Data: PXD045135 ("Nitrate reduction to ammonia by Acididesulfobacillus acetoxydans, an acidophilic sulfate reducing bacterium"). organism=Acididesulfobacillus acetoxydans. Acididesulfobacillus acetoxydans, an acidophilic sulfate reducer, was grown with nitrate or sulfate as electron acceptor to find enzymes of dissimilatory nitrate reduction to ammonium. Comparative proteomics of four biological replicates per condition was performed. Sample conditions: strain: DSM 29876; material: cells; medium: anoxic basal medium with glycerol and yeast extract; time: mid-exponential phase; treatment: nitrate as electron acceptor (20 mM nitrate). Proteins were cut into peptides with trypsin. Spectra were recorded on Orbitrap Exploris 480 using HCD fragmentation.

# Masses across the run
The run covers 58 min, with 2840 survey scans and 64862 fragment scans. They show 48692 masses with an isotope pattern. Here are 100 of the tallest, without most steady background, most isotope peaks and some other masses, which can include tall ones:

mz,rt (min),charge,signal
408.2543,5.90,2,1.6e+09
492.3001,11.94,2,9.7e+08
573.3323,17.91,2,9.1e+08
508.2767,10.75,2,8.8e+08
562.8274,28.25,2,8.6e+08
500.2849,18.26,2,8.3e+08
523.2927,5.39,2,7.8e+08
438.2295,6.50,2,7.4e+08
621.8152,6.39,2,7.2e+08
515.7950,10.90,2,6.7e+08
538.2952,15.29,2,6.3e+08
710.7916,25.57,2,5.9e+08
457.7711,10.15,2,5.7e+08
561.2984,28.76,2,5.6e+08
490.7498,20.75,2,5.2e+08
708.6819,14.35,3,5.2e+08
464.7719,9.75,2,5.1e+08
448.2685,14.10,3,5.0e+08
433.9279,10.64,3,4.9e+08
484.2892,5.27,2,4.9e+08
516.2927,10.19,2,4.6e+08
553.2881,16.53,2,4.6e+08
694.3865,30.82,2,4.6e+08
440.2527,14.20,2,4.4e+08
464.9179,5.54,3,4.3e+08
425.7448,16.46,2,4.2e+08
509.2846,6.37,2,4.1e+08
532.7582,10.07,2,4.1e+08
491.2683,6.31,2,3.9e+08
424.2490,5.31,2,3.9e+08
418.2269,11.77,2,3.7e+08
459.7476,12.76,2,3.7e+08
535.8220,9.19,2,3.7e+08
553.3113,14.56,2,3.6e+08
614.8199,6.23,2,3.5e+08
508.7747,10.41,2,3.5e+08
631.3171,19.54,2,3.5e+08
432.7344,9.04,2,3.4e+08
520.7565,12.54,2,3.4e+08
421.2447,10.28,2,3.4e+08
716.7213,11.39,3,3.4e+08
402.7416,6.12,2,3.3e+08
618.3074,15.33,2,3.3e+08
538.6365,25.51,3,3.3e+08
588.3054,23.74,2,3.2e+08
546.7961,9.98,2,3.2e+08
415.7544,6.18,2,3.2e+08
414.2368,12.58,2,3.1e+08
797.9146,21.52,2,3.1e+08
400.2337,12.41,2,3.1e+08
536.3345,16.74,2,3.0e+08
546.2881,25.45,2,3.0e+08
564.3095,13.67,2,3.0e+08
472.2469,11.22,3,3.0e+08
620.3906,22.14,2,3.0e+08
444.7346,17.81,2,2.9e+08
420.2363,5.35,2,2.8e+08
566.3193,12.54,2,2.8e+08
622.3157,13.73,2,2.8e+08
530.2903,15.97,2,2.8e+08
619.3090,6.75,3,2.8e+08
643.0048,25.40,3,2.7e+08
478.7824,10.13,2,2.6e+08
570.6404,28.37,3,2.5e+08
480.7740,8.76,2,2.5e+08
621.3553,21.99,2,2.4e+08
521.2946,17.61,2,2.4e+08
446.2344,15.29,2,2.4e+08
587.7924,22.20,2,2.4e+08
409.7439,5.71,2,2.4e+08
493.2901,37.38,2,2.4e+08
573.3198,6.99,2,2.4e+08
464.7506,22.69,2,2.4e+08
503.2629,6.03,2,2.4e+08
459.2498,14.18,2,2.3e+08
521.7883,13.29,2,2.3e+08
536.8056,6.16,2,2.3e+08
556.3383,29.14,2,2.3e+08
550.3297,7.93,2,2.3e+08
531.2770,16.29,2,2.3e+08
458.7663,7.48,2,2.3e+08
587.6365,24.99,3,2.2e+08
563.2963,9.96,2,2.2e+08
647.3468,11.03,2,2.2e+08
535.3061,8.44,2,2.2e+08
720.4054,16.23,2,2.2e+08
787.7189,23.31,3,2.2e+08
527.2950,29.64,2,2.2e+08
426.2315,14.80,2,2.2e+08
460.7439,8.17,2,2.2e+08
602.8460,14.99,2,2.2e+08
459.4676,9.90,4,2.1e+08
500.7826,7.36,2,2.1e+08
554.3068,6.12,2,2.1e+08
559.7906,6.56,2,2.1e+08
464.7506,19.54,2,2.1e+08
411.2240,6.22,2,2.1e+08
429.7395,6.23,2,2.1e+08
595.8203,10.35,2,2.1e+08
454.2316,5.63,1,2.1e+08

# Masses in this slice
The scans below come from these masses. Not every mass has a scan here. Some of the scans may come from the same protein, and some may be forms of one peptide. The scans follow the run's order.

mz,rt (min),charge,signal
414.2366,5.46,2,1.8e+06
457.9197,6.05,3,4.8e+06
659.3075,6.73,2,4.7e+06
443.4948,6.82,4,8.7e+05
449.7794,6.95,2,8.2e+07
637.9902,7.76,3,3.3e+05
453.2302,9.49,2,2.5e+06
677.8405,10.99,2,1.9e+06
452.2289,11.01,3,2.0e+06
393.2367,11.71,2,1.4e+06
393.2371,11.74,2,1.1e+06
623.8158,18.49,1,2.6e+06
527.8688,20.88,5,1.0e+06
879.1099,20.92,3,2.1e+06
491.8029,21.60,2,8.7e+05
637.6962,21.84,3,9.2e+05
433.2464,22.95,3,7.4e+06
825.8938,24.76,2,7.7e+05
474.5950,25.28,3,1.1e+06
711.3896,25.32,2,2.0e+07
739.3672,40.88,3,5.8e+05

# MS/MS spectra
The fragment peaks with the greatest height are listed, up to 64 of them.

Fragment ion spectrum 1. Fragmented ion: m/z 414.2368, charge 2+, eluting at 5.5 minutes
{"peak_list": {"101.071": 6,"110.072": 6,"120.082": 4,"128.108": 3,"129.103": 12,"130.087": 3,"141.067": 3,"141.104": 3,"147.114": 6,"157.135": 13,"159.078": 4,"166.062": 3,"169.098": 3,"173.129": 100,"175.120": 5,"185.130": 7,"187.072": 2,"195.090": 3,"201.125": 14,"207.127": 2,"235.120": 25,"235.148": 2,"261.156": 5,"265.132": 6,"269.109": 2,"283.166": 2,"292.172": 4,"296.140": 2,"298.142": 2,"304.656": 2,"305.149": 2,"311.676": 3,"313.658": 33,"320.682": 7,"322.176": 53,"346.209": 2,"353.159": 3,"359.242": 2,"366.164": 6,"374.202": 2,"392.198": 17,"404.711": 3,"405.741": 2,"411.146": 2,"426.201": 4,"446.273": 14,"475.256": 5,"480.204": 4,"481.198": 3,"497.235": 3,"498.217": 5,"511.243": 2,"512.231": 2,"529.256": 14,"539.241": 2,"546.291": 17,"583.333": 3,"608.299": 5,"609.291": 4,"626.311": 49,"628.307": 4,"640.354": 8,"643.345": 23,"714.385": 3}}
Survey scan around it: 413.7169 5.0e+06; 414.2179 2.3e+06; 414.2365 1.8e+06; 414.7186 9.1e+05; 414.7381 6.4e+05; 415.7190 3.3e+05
Top hit: LAPAEQAK
Conf.: firm, 99%
Close rivals: nothing close
Source protein: Polysaccharide deacetylase (DEACI_2363, A0A8S0XBW1)
What each peak is:
147.114  y1
346.209  y3
475.256  y4
546.291  y5
643.345  y6
322.176  y6^2+
714.385  y7
185.130  b2
129.103  y1-18
130.087  y1-17
201.125  y2-17
157.135  a2
141.104  AP-28 internal
169.098  AP internal
298.142  PAE internal
426.201  PAEQ internal
497.235  PAEQA internal
101.071  imm(Q)

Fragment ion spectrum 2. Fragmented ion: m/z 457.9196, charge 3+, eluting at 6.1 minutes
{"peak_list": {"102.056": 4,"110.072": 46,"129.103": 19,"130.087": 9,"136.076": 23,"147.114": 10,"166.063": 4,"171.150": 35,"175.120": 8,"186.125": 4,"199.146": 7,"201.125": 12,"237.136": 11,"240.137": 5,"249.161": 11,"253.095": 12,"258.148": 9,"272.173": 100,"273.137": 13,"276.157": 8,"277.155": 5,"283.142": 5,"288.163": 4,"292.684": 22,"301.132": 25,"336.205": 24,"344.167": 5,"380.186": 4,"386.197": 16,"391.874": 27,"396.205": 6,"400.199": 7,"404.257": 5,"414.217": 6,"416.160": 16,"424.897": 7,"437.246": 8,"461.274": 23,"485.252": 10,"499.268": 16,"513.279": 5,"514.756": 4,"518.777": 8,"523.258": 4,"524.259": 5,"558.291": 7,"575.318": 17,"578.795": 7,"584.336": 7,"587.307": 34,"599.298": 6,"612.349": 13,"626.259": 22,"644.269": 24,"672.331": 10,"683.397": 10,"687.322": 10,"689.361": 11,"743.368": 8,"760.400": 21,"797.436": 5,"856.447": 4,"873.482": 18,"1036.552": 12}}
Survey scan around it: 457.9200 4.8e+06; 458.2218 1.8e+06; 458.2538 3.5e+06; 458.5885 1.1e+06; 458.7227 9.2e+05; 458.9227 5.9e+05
Top hit: VVHYLANNGKEK
Conf.: firm, 99%
Close rivals: nothing close
Source protein: CRISPR-associated protein Csh2 (DEACI_0126, A0A8S0XCT7)
What each peak is:
147.114  y1
276.157  y2
404.257  y3
461.274  y4
575.318  y5
288.163  y5^2+
689.361  y6
760.400  y7
873.482  y8
437.246  y8^2+
1036.552  y9
518.777  y9^2+
587.307  y10^2+
391.874  y10^3+
424.897  y11^3+
199.146  b2
336.205  b3
499.268  b4
612.349  b5
683.397  b6
797.436  b7
129.103  y1-18
130.087  y1-17
258.148  y2-18
558.291  y5-17
672.331  y6-17
743.368  y7-17
856.447  y8-17
578.795  y10-17^2+
171.150  a2
186.125  GK internal
237.136  VH internal
249.161  YL-28 internal
273.137  HY-28 internal
277.155  YL internal
301.132  HY internal
400.199  VHY internal
414.217  HYL internal
485.252  HYLA internal
102.056  imm(E)
110.072  imm(H)
136.076  imm(Y)

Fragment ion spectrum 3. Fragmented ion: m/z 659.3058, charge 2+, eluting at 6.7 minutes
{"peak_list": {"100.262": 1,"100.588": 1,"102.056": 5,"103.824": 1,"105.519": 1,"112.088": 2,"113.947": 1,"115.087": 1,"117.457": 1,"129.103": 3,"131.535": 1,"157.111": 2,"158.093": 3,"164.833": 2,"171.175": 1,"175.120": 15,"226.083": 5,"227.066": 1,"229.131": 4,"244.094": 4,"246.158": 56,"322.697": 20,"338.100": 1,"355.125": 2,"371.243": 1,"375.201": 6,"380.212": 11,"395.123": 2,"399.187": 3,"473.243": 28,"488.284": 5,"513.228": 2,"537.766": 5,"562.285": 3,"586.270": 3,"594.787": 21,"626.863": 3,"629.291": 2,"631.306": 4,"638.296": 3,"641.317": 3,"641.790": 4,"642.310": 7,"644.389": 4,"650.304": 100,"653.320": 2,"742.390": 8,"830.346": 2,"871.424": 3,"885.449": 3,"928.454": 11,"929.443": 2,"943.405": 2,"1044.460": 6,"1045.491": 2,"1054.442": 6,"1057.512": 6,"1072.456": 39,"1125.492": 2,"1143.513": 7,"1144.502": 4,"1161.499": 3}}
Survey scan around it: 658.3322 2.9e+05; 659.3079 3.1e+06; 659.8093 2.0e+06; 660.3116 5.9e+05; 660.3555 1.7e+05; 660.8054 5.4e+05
Top hit: ENEGEDRIEAR
Conf.: firm, 99%
Close rivals: nothing close
Source protein: tRNA threonylcarbamoyladenosine biosynthesis protein TsaE (DEACI_0622, A0A8S0Y2E8)
What each peak is:
175.120  y1
246.158  y2
375.201  y3
488.284  y4
644.389  y5
322.697  y5^2+
380.212  y6^2+
473.243  y8^2+
537.766  y9^2+
594.787  y10^2+
244.094  b2
1072.456  b9
157.111  y1-18
158.093  y1-17
229.131  y2-17
742.390  y6-17
871.424  y7-17
928.454  y8-17
586.270  y10-17^2+
226.083  b2-18
227.066  b2-17
355.125  b3-18
1054.442  b9-18
1125.492  b10-18
102.056  a1
1044.460  a9
650.304  precursor-18^2+
112.088  imm(R-17)

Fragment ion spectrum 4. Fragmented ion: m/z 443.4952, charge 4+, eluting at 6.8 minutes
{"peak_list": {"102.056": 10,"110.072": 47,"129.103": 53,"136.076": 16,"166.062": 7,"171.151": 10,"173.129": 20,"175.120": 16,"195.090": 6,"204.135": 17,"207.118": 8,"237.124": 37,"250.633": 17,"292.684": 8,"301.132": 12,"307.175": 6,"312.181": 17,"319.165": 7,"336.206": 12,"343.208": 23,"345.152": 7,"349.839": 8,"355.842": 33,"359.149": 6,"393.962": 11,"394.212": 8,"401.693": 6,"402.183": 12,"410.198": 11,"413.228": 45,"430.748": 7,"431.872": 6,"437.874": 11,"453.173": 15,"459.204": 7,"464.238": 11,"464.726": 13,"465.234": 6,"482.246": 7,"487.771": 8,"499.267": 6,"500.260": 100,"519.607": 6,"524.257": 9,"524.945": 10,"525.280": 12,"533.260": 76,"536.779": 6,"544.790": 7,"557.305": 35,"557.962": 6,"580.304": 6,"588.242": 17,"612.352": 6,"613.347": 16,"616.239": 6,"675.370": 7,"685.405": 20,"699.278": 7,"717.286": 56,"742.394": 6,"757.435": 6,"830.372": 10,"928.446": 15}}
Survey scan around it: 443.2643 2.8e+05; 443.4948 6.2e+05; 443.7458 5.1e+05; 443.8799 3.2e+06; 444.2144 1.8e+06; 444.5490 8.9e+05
Compared with scan 2, this peptide measures about 399.21 Da heavier. The peaks in common include that scan's b3, b4 and b5. Moved by the same mass, divided by the ion's charge: scan 2's y2 to 675.370 (y6 here), y5^2+ to 487.771 (y9^2+ here), y10^3+ to 524.945 (y14^3+ here), y11^3+ to 557.962 (y15^3+ here).
Top hit: VVHYLANNGKEKVDGK
Conf.: firm, 99%
Close rivals: nothing close
Source protein: CRISPR-associated protein Csh2 (DEACI_0126, A0A8S0XCT7)
What each peak is:
204.135  y2
319.165  y3
675.370  y6
430.748  y8^2+
487.771  y9^2+
544.790  y10^2+
580.304  y11^2+
524.945  y14^3+
393.962  y14^4+
557.962  y15^3+
336.206  b3
499.267  b4
612.352  b5
129.103  y1-18
171.151  a2
102.056  imm(E)
110.072  imm(H)
136.076  imm(Y)
394.212  y14^4+ iso1
525.280  y14^3+ iso1

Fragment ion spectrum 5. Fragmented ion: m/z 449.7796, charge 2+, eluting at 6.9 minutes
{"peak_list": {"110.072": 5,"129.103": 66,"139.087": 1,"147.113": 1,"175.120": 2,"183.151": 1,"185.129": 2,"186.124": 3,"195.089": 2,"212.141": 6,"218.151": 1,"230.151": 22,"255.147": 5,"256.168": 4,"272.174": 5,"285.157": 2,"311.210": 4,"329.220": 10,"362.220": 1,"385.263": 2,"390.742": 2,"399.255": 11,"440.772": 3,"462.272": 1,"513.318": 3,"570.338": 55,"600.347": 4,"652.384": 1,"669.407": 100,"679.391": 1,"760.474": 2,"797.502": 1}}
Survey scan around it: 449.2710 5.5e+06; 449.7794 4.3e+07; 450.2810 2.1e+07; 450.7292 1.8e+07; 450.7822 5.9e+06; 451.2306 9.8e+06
Top hit: TKVGQIPR
Conf.: firm, 99%
Close rivals: nothing close
Source protein: CRISPR-associated protein Csh2 (DEACI_0126, A0A8S0XCT7)
What each peak is:
175.120  y1
272.174  y2
513.318  y4
570.338  y5
669.407  y6
797.502  y7
399.255  y7^2+
230.151  b2
329.220  b3
255.147  y2-17
652.384  y6-17
390.742  y7-17^2+
212.141  b2-18
311.210  b3-18
440.772  precursor-18^2+
285.157  VGQ internal

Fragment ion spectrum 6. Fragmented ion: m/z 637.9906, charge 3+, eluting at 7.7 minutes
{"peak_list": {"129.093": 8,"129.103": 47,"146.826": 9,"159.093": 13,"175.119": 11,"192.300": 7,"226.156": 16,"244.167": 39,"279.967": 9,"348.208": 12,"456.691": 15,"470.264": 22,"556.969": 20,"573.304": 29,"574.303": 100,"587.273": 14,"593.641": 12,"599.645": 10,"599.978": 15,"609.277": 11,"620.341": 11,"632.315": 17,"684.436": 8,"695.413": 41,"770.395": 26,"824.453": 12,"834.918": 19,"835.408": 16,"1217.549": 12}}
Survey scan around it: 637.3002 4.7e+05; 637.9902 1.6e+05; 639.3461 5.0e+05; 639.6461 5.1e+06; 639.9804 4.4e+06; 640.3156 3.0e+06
Top hit: DEKGKDQTWEPKPEPK
Conf.: good, 90%
Close rivals: nothing close
Source protein: CRISPR-associated protein Csh2 (DEACI_0126, A0A8S0XCT7)
What each peak is:
244.167  y2
470.264  y4
695.413  y6
348.208  y6^2+
824.453  y7
770.395  y13^2+
599.645  y15^3+
1217.549  b10
609.277  b10^2+
129.103  y1-18
226.156  y2-18
632.315  precursor-17^3+
159.093  imm(W)
599.978  y15^3+ iso1

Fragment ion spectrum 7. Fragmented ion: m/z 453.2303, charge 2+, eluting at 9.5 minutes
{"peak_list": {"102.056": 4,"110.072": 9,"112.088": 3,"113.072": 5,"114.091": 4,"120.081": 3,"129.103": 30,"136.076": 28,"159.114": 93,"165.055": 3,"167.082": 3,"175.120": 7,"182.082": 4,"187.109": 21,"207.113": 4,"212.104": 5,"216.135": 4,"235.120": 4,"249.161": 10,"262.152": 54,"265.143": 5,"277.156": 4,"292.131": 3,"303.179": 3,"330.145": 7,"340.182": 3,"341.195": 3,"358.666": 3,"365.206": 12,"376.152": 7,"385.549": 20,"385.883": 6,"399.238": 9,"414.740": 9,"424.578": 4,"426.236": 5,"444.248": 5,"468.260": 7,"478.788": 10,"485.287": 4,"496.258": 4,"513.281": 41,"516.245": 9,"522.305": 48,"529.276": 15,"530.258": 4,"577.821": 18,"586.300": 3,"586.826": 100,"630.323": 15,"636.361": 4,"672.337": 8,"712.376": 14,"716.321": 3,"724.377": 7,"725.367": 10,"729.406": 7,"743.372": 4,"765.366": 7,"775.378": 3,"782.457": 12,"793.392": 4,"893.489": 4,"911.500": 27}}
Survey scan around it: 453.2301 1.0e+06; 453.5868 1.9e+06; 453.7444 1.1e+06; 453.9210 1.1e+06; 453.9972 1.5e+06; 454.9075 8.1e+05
Top hit: RIENPNY
Conf.: fair, 75%
Close rivals: nothing close
Source protein: Polysaccharide deacetylase (DEACI_2363, A0A8S0XBW1), if the peptide is right
What each peak is:
182.082  y1
399.238  b3
513.281  b4
724.377  b6
376.152  y3-17
496.258  b4-17
102.056  imm(E)
112.088  imm(R-17)
136.076  imm(Y)

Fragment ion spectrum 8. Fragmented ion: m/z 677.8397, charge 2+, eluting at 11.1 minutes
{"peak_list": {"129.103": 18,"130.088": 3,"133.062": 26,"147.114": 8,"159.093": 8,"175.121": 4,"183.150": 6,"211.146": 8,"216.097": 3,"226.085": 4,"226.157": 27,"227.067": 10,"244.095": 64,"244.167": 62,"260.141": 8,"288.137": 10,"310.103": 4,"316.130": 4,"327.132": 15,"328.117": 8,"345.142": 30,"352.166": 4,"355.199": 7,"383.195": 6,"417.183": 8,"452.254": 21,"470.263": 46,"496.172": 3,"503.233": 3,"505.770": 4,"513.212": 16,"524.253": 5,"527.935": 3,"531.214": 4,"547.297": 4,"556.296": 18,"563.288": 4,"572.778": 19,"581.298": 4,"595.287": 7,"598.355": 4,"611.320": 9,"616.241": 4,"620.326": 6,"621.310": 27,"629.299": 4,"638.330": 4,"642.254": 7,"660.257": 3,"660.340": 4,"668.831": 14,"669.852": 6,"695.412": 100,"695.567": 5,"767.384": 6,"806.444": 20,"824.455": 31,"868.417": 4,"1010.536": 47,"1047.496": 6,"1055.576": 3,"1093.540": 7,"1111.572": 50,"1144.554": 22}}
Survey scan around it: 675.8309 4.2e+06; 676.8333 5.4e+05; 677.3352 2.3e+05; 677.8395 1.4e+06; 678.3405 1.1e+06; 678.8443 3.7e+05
Relative to scan 6, this peptide measures about 557.29 Da lighter. Recurring here: that scan's y2, y4, y6 and y7. Shifted by that mass: that scan's b10 to 660.257 (b5 here).
Top hit: DQTWEPKPEPK
Conf.: firm, 99%
Close rivals: nothing close
Source protein: CRISPR-associated protein Csh2 (DEACI_0126, A0A8S0XCT7)
What each peak is:
147.114  y1
244.167  y2
470.263  y4
598.355  y5
695.412  y6
824.455  y7
1010.536  y8
505.770  y8^2+
1111.572  y9
556.296  y9^2+
620.326  y10^2+
244.095  b2
345.142  b3
660.257  b5
129.103  y1-18
130.088  y1-17
226.157  y2-18
355.199  y3-18
452.254  y4-18
806.444  y7-18
547.297  y9-18^2+
611.320  y10-18^2+
226.085  b2-18
227.067  b2-17
327.132  b3-18
328.117  b3-17
513.212  b4-18
642.254  b5-18
216.097  a2
668.831  precursor-18^2+
260.141  TW-28 internal
288.137  TW internal
316.130  WE internal
159.093  imm(W)

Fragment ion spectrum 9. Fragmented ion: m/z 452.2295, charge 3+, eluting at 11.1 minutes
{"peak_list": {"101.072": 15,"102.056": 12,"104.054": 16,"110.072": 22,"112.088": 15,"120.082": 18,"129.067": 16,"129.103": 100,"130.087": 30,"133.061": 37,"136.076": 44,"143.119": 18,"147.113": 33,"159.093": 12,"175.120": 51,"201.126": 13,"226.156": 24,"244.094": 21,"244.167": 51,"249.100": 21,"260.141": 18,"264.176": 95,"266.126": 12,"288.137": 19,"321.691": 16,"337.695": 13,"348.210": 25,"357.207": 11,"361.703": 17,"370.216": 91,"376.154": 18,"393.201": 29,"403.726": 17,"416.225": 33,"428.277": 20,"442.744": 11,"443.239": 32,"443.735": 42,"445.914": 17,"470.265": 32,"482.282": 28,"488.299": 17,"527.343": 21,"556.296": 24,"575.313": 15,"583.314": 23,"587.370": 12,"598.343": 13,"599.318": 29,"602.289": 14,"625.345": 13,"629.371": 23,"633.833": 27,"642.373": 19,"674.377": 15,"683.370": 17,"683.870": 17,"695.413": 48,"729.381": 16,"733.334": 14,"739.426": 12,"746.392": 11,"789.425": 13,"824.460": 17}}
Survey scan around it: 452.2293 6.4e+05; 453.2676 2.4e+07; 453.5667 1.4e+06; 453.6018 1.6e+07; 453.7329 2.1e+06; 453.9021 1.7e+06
Same neutral mass as scan 8, in a different charge state and at about the same time. The peaks in common include that scan's b2, y1, y2, y4, y6, y7 and y9^2+.
Top hit: DQTWEPKPEPK
Conf.: firm, 99%
Close rivals: nothing close
Source protein: CRISPR-associated protein Csh2 (DEACI_0126, A0A8S0XCT7)
What each peak is:
147.113  y1
244.167  y2
470.265  y4
695.413  y6
348.210  y6^2+
824.460  y7
556.296  y9^2+
244.094  b2
129.103  y1-18
130.087  y1-17
226.156  y2-18
403.726  y7-18^2+
101.072  imm(Q)
102.056  imm(E)
159.093  imm(W)

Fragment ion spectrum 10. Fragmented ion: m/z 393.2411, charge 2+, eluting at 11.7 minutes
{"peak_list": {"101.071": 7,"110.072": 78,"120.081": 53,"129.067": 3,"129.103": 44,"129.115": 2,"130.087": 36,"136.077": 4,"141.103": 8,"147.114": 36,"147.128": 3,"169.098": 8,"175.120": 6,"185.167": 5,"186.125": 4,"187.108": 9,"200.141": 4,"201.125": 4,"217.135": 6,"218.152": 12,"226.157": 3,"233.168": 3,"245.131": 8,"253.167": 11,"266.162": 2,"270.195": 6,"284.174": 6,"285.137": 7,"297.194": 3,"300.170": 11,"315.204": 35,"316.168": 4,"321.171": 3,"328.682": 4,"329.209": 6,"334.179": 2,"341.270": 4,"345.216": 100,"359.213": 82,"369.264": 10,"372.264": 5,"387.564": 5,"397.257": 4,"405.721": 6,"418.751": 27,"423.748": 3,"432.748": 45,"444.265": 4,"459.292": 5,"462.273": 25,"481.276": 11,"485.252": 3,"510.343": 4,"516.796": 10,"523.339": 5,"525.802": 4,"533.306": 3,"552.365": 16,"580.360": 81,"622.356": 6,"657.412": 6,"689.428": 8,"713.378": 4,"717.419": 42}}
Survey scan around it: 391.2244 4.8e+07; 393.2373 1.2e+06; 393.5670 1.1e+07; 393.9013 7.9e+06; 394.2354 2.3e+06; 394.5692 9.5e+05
Top hit: GAFLIHK
Conf.: firm, 98%
Close rivals: nothing close
Source protein: 5-methylthioadenosine/S-adenosylhomocysteine deaminase (DEACI_1358, A0A8S0X4R7)
What each peak is:
147.114  y1
284.174  y2
397.257  y3
510.343  y4
657.412  y5
329.209  y5^2+
129.067  b2
129.103  y1-18
130.087  y1-17
266.162  y2-18
101.071  a2
110.072  imm(H)
120.081  imm(F)
Probably co-isolated: IRVPGGHFPAK (3+), giving y2 218.152, b2 270.195, y3 315.204, b3 369.264, y4 462.273, b5 523.339, b6 580.360, y7 713.378, b7 717.419

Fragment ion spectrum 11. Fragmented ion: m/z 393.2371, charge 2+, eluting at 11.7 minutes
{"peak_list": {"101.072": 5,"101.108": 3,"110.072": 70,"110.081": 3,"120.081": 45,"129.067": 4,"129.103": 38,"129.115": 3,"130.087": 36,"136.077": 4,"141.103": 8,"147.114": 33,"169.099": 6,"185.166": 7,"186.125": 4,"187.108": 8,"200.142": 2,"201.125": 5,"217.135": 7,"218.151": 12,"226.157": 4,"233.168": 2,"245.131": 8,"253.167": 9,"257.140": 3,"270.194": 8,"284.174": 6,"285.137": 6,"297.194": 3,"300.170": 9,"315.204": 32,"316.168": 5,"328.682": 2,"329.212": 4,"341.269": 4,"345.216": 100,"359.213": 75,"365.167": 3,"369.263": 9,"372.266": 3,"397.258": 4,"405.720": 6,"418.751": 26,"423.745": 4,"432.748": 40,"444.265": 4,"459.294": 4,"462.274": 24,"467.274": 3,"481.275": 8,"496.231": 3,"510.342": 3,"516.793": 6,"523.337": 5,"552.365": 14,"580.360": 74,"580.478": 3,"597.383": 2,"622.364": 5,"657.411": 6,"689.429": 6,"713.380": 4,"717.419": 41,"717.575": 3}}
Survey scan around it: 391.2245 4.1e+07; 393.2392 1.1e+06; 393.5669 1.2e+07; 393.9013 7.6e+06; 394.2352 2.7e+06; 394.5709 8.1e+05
Same precursor as scan 10 and at about the same time. Recurring here: scan 10's b2, y1, y2, y3, y4, y5 and y5^2+.
Top hit: GAFLIHK
Conf.: good, 90%
Close rivals: nothing close
Source protein: 5-methylthioadenosine/S-adenosylhomocysteine deaminase (DEACI_1358, A0A8S0X4R7)
What each peak is:
147.114  y1
284.174  y2
397.258  y3
510.342  y4
657.411  y5
329.212  y5^2+
129.067  b2
129.103  y1-18
130.087  y1-17
101.072  a2
101.108  imm(K)
110.072  imm(H)
120.081  imm(F)
Probably co-isolated: IRVPGGHFPAK (3+), giving y2 218.151, b2 270.194, y3 315.204, b3 369.263, y4 462.274, b5 523.337, b6 580.360, y7 713.380, b7 717.419

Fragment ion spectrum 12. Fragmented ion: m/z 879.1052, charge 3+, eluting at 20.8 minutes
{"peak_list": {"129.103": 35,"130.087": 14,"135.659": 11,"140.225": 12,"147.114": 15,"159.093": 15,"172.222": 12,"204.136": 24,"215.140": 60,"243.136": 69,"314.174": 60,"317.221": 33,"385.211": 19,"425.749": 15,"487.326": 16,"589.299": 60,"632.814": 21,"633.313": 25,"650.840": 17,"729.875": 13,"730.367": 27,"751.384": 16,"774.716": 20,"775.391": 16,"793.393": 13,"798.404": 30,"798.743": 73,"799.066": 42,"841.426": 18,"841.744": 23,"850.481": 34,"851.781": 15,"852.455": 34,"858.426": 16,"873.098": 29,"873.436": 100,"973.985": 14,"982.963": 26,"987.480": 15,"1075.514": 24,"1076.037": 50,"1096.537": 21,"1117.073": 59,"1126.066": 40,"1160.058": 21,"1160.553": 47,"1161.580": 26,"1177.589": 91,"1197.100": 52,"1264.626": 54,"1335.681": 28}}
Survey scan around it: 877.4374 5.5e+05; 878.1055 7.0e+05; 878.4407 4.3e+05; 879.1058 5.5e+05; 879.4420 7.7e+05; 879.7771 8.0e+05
Top hit: LEAATGKGEKEWASPDDYRVDLGK
Conf.: firm, 99%
Close rivals: nothing close
Source protein: CRISPR-associated protein Csh2 (DEACI_0126, A0A8S0XCT7)
What each peak is:
147.114  y1
204.136  y2
317.221  y3
850.481  y7
425.749  y7^2+
1177.589  y10
589.299  y10^2+
1264.626  y11
632.814  y11^2+
1335.681  y12
982.963  y17^2+
1126.066  y20^2+
1161.580  y21^2+
1197.100  y22^2+
798.404  y22^3+
243.136  b2
314.174  b3
385.211  b4
650.840  b12^2+
729.875  b14^2+
1160.058  b21^2+
129.103  y1-18
130.087  y1-17
1160.553  y10-17
973.985  y17-18^2+
1117.073  y20-18^2+
215.140  a2
873.098  precursor-18^3+
873.436  precursor-17^3+
159.093  imm(W)
633.313  y11^2+ iso1
798.743  y22^3+ iso1

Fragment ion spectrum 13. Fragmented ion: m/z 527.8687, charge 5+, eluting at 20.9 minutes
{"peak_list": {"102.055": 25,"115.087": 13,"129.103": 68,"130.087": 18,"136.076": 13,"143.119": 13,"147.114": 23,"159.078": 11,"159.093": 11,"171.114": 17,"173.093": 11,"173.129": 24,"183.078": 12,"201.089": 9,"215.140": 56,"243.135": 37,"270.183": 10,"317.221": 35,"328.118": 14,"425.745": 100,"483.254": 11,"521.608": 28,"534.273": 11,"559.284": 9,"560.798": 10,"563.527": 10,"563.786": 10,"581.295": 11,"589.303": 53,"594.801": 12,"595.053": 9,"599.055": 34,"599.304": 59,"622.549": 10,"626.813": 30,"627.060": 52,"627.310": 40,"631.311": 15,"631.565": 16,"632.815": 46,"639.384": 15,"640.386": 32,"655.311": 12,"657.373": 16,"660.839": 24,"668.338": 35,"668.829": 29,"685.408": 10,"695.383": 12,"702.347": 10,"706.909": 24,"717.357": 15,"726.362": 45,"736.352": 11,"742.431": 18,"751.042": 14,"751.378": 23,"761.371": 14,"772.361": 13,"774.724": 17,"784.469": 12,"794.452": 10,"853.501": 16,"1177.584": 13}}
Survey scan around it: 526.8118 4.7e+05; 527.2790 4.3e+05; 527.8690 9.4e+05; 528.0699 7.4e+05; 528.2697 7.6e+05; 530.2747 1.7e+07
The same neutral mass as scan 12, in a different charge state and at about the same time. Recurring here: scan 12's b2, y1, y3, y7^2+, y10, y10^2+ and y11^2+.
Top hit: LEAATGKGEKEWASPDDYRVDLGK
Conf.: firm, 99%
Close rivals: nothing close
Source protein: CRISPR-associated protein Csh2 (DEACI_0126, A0A8S0XCT7)
What each peak is:
147.114  y1
317.221  y3
425.745  y7^2+
483.254  y8^2+
1177.584  y10
589.303  y10^2+
632.815  y11^2+
668.338  y12^2+
761.371  y13^2+
717.357  y19^3+
751.042  y20^3+
774.724  y21^3+
243.135  b2
702.347  b19^3+
129.103  y1-18
130.087  y1-17
215.140  a2
328.118  PDD internal
534.273  DYRV internal
102.055  imm(E)
136.076  imm(Y)
159.093  imm(W)
751.378  y20^3+ iso1

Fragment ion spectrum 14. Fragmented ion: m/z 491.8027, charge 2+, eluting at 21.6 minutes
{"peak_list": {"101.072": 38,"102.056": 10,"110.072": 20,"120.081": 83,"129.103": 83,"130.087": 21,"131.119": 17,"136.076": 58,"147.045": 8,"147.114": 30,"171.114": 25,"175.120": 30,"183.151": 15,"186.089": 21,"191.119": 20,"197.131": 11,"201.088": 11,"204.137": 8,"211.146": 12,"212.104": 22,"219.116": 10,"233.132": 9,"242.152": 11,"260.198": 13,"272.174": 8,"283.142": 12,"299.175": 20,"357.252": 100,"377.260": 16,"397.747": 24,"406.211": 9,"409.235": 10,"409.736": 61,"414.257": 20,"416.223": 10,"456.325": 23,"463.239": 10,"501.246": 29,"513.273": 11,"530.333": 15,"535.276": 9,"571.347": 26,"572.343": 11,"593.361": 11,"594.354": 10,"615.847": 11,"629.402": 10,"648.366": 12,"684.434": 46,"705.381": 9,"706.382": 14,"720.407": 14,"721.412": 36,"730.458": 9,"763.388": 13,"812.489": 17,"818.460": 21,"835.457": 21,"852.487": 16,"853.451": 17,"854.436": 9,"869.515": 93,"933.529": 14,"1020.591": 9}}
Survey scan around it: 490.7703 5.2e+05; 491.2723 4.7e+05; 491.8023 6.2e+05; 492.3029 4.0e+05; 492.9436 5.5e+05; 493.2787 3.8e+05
Top hit: IGQIDVPLK
Conf.: firm, 99%
Close rivals: nothing close
Source protein: DNA-directed DNA polymerase (DEACI_2081, A0A8S0WNM9)
What each peak is:
147.114  y1
260.198  y2
357.252  y3
456.325  y4
571.347  y5
684.434  y6
812.489  y7
869.515  y8
171.114  b2
299.175  b3
129.103  y1-18
130.087  y1-17
397.747  y7-18^2+
852.487  y8-17
706.382  b7-17
101.072  imm(Q)

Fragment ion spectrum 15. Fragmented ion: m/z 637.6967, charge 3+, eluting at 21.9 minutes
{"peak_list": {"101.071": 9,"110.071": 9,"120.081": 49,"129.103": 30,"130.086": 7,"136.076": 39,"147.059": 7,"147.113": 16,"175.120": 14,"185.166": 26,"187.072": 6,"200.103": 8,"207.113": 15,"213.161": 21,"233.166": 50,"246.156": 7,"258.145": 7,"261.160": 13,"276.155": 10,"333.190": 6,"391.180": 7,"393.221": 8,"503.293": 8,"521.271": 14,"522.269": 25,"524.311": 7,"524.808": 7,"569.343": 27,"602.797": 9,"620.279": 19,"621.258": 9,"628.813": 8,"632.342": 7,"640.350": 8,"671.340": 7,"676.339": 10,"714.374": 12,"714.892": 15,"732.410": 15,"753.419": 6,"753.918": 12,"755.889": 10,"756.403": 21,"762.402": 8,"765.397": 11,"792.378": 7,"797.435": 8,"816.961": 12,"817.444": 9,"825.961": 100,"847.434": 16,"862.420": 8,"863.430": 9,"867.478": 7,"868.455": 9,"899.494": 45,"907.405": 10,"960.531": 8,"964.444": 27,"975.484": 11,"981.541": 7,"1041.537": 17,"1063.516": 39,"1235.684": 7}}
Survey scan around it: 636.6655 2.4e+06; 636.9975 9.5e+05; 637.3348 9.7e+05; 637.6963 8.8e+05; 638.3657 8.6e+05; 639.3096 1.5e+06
Top hit: LFGSSLAFKAEKLKDEK
Conf.: firm, 99%
Close rivals: nothing close
Source protein: CRISPR-associated protein Csh2 (DEACI_0126, A0A8S0XCT7)
What each peak is:
147.113  y1
276.155  y2
391.180  y3
960.531  y8
1235.684  y10
753.918  y13^2+
797.435  y14^2+
825.961  y15^2+
899.494  y16^2+
261.160  b2
640.350  b12^2+
129.103  y1-18
130.086  y1-17
258.145  y2-18
816.961  y15-18^2+
817.444  y15-17^2+
233.166  a2
120.081  imm(F)

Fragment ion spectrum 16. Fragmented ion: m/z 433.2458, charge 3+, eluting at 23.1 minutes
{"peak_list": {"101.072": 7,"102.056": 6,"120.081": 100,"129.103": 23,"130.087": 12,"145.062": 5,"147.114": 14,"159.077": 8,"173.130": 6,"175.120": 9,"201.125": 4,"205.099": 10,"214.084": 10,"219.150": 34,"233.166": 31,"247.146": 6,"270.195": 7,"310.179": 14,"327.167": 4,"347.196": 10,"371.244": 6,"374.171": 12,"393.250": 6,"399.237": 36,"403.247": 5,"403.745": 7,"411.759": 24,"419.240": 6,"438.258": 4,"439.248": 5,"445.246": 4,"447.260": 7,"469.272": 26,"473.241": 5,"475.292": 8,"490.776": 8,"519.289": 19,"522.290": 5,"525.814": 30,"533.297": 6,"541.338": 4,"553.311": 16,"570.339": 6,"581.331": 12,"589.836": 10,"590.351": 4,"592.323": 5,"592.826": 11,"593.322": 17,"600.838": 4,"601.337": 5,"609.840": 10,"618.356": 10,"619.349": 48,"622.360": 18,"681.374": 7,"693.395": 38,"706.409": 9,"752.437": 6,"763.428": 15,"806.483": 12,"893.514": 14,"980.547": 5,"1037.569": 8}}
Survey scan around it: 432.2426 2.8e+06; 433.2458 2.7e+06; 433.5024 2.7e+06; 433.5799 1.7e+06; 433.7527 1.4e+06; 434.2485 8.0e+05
Relative to scan 15, the neutral mass is about 613.35 Da lighter. The peaks in common include scan 15's y1. Moved by the same mass, divided by the ion's charge: that scan's y15^2+ to 519.289 (y10^2+ here), y16^2+ to 592.826 (y11^2+ here).
Top hit: LFGSSLAFKAEK
Conf.: firm, 99%
Close rivals: nothing close
Source protein: CRISPR-associated protein Csh2 (DEACI_0126, A0A8S0XCT7)
What each peak is:
147.114  y1
347.196  y3
475.292  y4
622.360  y5
693.395  y6
806.483  y7
403.745  y7^2+
893.514  y8
447.260  y8^2+
980.547  y9
490.776  y9^2+
1037.569  y10
519.289  y10^2+
592.826  y11^2+
129.103  y1-18
130.087  y1-17
438.258  y8-18^2+
233.166  a2
102.056  imm(E)
120.081  imm(F)

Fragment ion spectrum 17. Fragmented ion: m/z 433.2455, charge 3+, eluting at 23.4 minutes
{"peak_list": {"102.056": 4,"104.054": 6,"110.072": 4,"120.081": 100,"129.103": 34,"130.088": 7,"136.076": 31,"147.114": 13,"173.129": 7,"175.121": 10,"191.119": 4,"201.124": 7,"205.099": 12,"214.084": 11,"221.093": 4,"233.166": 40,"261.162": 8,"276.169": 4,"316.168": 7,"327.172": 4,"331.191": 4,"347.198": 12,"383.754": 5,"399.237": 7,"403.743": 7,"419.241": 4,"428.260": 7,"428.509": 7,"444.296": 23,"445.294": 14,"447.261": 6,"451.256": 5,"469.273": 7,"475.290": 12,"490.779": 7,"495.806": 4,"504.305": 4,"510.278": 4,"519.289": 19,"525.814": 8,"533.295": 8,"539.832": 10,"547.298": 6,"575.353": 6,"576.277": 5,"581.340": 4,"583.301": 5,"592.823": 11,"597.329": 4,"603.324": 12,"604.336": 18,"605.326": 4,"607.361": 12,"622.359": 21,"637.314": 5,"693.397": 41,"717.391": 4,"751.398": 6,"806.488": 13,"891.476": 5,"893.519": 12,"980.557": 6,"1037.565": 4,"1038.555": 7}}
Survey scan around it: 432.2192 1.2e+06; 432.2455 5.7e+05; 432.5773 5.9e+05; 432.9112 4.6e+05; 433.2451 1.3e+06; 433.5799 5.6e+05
The same precursor as scan 16 and at about the same time. The peaks in common include that scan's y7^2+, y8, y8^2+, y9, y9^2+, y10, y10^2+ and y11^2+.
Top hit: LFGSSLAFKAEK
Conf.: firm, 99%
Close rivals: nothing close
Source protein: CRISPR-associated protein Csh2 (DEACI_0126, A0A8S0XCT7)
What each peak is:
147.114  y1
347.198  y3
475.290  y4
622.359  y5
693.397  y6
806.488  y7
403.743  y7^2+
893.519  y8
447.261  y8^2+
980.557  y9
490.779  y9^2+
1037.565  y10
519.289  y10^2+
592.823  y11^2+
261.162  b2
605.326  b6
129.103  y1-18
130.088  y1-17
604.336  y5-18
510.278  y10-18^2+
233.166  a2
173.129  SL-28 internal
201.124  SL internal
205.099  FG internal
102.056  imm(E)
120.081  imm(F)

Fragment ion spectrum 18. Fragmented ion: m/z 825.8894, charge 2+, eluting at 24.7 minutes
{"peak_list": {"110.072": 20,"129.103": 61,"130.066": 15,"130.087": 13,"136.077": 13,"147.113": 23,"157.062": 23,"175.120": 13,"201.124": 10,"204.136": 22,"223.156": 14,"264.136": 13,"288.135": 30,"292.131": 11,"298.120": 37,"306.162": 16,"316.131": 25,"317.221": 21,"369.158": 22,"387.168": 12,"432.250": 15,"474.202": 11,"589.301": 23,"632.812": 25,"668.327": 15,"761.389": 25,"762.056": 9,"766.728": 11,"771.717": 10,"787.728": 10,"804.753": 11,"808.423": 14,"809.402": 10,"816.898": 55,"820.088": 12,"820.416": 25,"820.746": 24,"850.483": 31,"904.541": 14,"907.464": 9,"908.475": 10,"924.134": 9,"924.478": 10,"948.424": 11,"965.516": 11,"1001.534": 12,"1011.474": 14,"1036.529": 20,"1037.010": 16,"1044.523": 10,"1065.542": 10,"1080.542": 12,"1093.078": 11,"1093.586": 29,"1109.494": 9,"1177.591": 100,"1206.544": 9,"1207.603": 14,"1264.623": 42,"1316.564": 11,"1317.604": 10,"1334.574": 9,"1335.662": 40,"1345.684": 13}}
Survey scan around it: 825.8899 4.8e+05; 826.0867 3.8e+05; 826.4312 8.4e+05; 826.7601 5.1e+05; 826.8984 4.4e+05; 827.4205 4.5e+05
Against scan 12, this peptide measures about 984.53 Da lighter. Shared peaks include scan 12's y2, y3, y7, y10, y10^2+, y11, y11^2+ and y12.
Top hit: EWASPDDYRVDLGK
Conf.: good, 90%
Close rivals: nothing close
Source protein: CRISPR-associated protein Csh2 (DEACI_0126, A0A8S0XCT7)
What each peak is:
147.113  y1
204.136  y2
317.221  y3
432.250  y4
850.483  y7
965.516  y8
1080.542  y9
1177.591  y10
589.301  y10^2+
1264.623  y11
632.812  y11^2+
1335.662  y12
668.327  y12^2+
316.131  b2
387.168  b3
474.202  b4
1334.574  b11
129.103  y1-18
130.087  y1-17
298.120  b2-18
369.158  b3-18
1316.564  b11-18
288.135  a2
816.898  precursor-18^2+
136.077  imm(Y)

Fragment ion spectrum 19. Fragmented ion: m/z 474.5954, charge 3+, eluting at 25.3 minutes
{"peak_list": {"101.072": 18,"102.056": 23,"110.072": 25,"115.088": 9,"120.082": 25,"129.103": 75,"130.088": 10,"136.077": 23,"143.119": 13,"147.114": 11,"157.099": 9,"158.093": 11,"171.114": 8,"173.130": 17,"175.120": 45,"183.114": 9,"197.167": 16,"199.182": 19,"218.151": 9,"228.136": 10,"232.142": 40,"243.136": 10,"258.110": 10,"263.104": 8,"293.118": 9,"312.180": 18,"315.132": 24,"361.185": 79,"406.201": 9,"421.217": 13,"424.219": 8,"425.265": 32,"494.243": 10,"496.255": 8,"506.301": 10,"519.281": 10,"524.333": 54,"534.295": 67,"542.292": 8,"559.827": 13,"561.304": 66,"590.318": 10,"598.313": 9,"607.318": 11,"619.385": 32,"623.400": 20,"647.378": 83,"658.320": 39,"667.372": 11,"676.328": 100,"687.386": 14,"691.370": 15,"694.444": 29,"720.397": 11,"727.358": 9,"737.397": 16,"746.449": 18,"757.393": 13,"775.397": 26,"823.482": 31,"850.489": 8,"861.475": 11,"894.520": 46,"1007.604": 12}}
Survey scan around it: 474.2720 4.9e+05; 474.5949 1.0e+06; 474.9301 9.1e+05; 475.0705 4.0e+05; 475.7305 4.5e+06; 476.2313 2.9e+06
Top hit: KYEILVDSIEGR
Conf.: firm, 99%
Close rivals: nothing close
Source protein: CRISPR-associated protein Csh2 (DEACI_0126, A0A8S0XCT7)
What each peak is:
175.120  y1
232.142  y2
361.185  y3
561.304  y5
676.328  y6
775.397  y7
534.295  b4
647.378  b5
746.449  b6
861.475  b7
158.093  y1-17
658.320  y6-18
757.393  y7-18
506.301  a4
619.385  a5
243.136  EI internal
406.201  YEI internal
519.281  YEIL internal
102.056  imm(E)
136.077  imm(Y)
Probably co-isolated: VGEQIAEAVVLHR (3+), giving b2 157.099, y2 312.180, y3 425.265, y4 524.333, y5 623.400, y6 694.444, y7 823.482, y8 894.520, y9 1007.604

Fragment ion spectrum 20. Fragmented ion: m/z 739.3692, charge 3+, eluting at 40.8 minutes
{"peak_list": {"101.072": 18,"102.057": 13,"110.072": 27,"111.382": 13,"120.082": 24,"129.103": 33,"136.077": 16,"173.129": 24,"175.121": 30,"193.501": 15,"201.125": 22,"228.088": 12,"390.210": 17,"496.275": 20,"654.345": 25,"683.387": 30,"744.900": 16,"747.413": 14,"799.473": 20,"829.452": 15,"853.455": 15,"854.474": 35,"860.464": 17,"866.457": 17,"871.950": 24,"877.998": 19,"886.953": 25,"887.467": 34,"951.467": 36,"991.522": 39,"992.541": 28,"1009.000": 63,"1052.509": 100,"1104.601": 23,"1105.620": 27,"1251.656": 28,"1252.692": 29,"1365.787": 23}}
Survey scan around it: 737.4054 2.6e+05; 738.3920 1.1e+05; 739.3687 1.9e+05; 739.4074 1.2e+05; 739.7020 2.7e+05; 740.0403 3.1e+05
Top hit: LSDEDYELFLHSLWHGVR
Conf.: good, 90%
Close rivals: nothing close
Source protein: CRISPR-associated protein Csh2 (DEACI_0126, A0A8S0XCT7)
What each peak is:
175.121  y1
654.345  y5
854.474  y7
991.522  y8
1104.601  y9
1251.656  y10
747.413  y12^2+
201.125  b2
173.129  a2
102.057  imm(E)
110.072  imm(H)
120.082  imm(F)
136.077  imm(Y)

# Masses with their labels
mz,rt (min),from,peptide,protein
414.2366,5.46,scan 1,LAPAEQAK,Polysaccharide deacetylase (A0A8S0XBW1)
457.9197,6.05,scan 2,VVHYLANNGKEK,CRISPR-associated protein Csh2 (A0A8S0XCT7)
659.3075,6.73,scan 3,ENEGEDRIEAR,tRNA threonylcarbamoyladenosine biosynthesis protein TsaE (A0A8S0Y2E8)
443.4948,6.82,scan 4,VVHYLANNGKEKVDGK,CRISPR-associated protein Csh2 (A0A8S0XCT7)
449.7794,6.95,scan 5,TKVGQIPR,CRISPR-associated protein Csh2 (A0A8S0XCT7)
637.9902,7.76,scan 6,DEKGKDQTWEPKPEPK,CRISPR-associated protein Csh2 (A0A8S0XCT7)
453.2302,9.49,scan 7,RIENPNY (uncertain),"Polysaccharide deacetylase (A0A8S0XBW1), if the peptide is right"
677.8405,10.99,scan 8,DQTWEPKPEPK,CRISPR-associated protein Csh2 (A0A8S0XCT7)
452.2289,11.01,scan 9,DQTWEPKPEPK,CRISPR-associated protein Csh2 (A0A8S0XCT7)
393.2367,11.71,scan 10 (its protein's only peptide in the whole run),GAFLIHK,5-methylthioadenosine/S-adenosylhomocysteine deaminase (A0A8S0X4R7) (rests on one peptide)
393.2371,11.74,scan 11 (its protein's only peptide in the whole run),GAFLIHK,5-methylthioadenosine/S-adenosylhomocysteine deaminase (A0A8S0X4R7) (rests on one peptide)
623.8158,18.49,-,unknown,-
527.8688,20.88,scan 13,LEAATGKGEKEWASPDDYRVDLGK,CRISPR-associated protein Csh2 (A0A8S0XCT7)
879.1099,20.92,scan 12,LEAATGKGEKEWASPDDYRVDLGK,CRISPR-associated protein Csh2 (A0A8S0XCT7)
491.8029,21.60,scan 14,IGQIDVPLK,DNA-directed DNA polymerase (A0A8S0WNM9)
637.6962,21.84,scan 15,LFGSSLAFKAEKLKDEK,CRISPR-associated protein Csh2 (A0A8S0XCT7)
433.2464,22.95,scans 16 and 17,LFGSSLAFKAEK,CRISPR-associated protein Csh2 (A0A8S0XCT7)
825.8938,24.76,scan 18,EWASPDDYRVDLGK,CRISPR-associated protein Csh2 (A0A8S0XCT7)
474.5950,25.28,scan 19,KYEILVDSIEGR,CRISPR-associated protein Csh2 (A0A8S0XCT7)
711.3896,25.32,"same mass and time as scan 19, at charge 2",KYEILVDSIEGR,CRISPR-associated protein Csh2 (A0A8S0XCT7)
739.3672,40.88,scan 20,LSDEDYELFLHSLWHGVR,CRISPR-associated protein Csh2 (A0A8S0XCT7)

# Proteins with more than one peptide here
- Scans 2, 4, 5, 6, 8, 9, 12, 13, 15, 16, 17, 18, 19 and 20: 11 peptides of CRISPR-associated protein Csh2 (DEACI_0126, A0A8S0XCT7). These scans cover residues 61-72, 80-95, 110-139, 205-222, 229-236 and 260-283 of its 328 residues.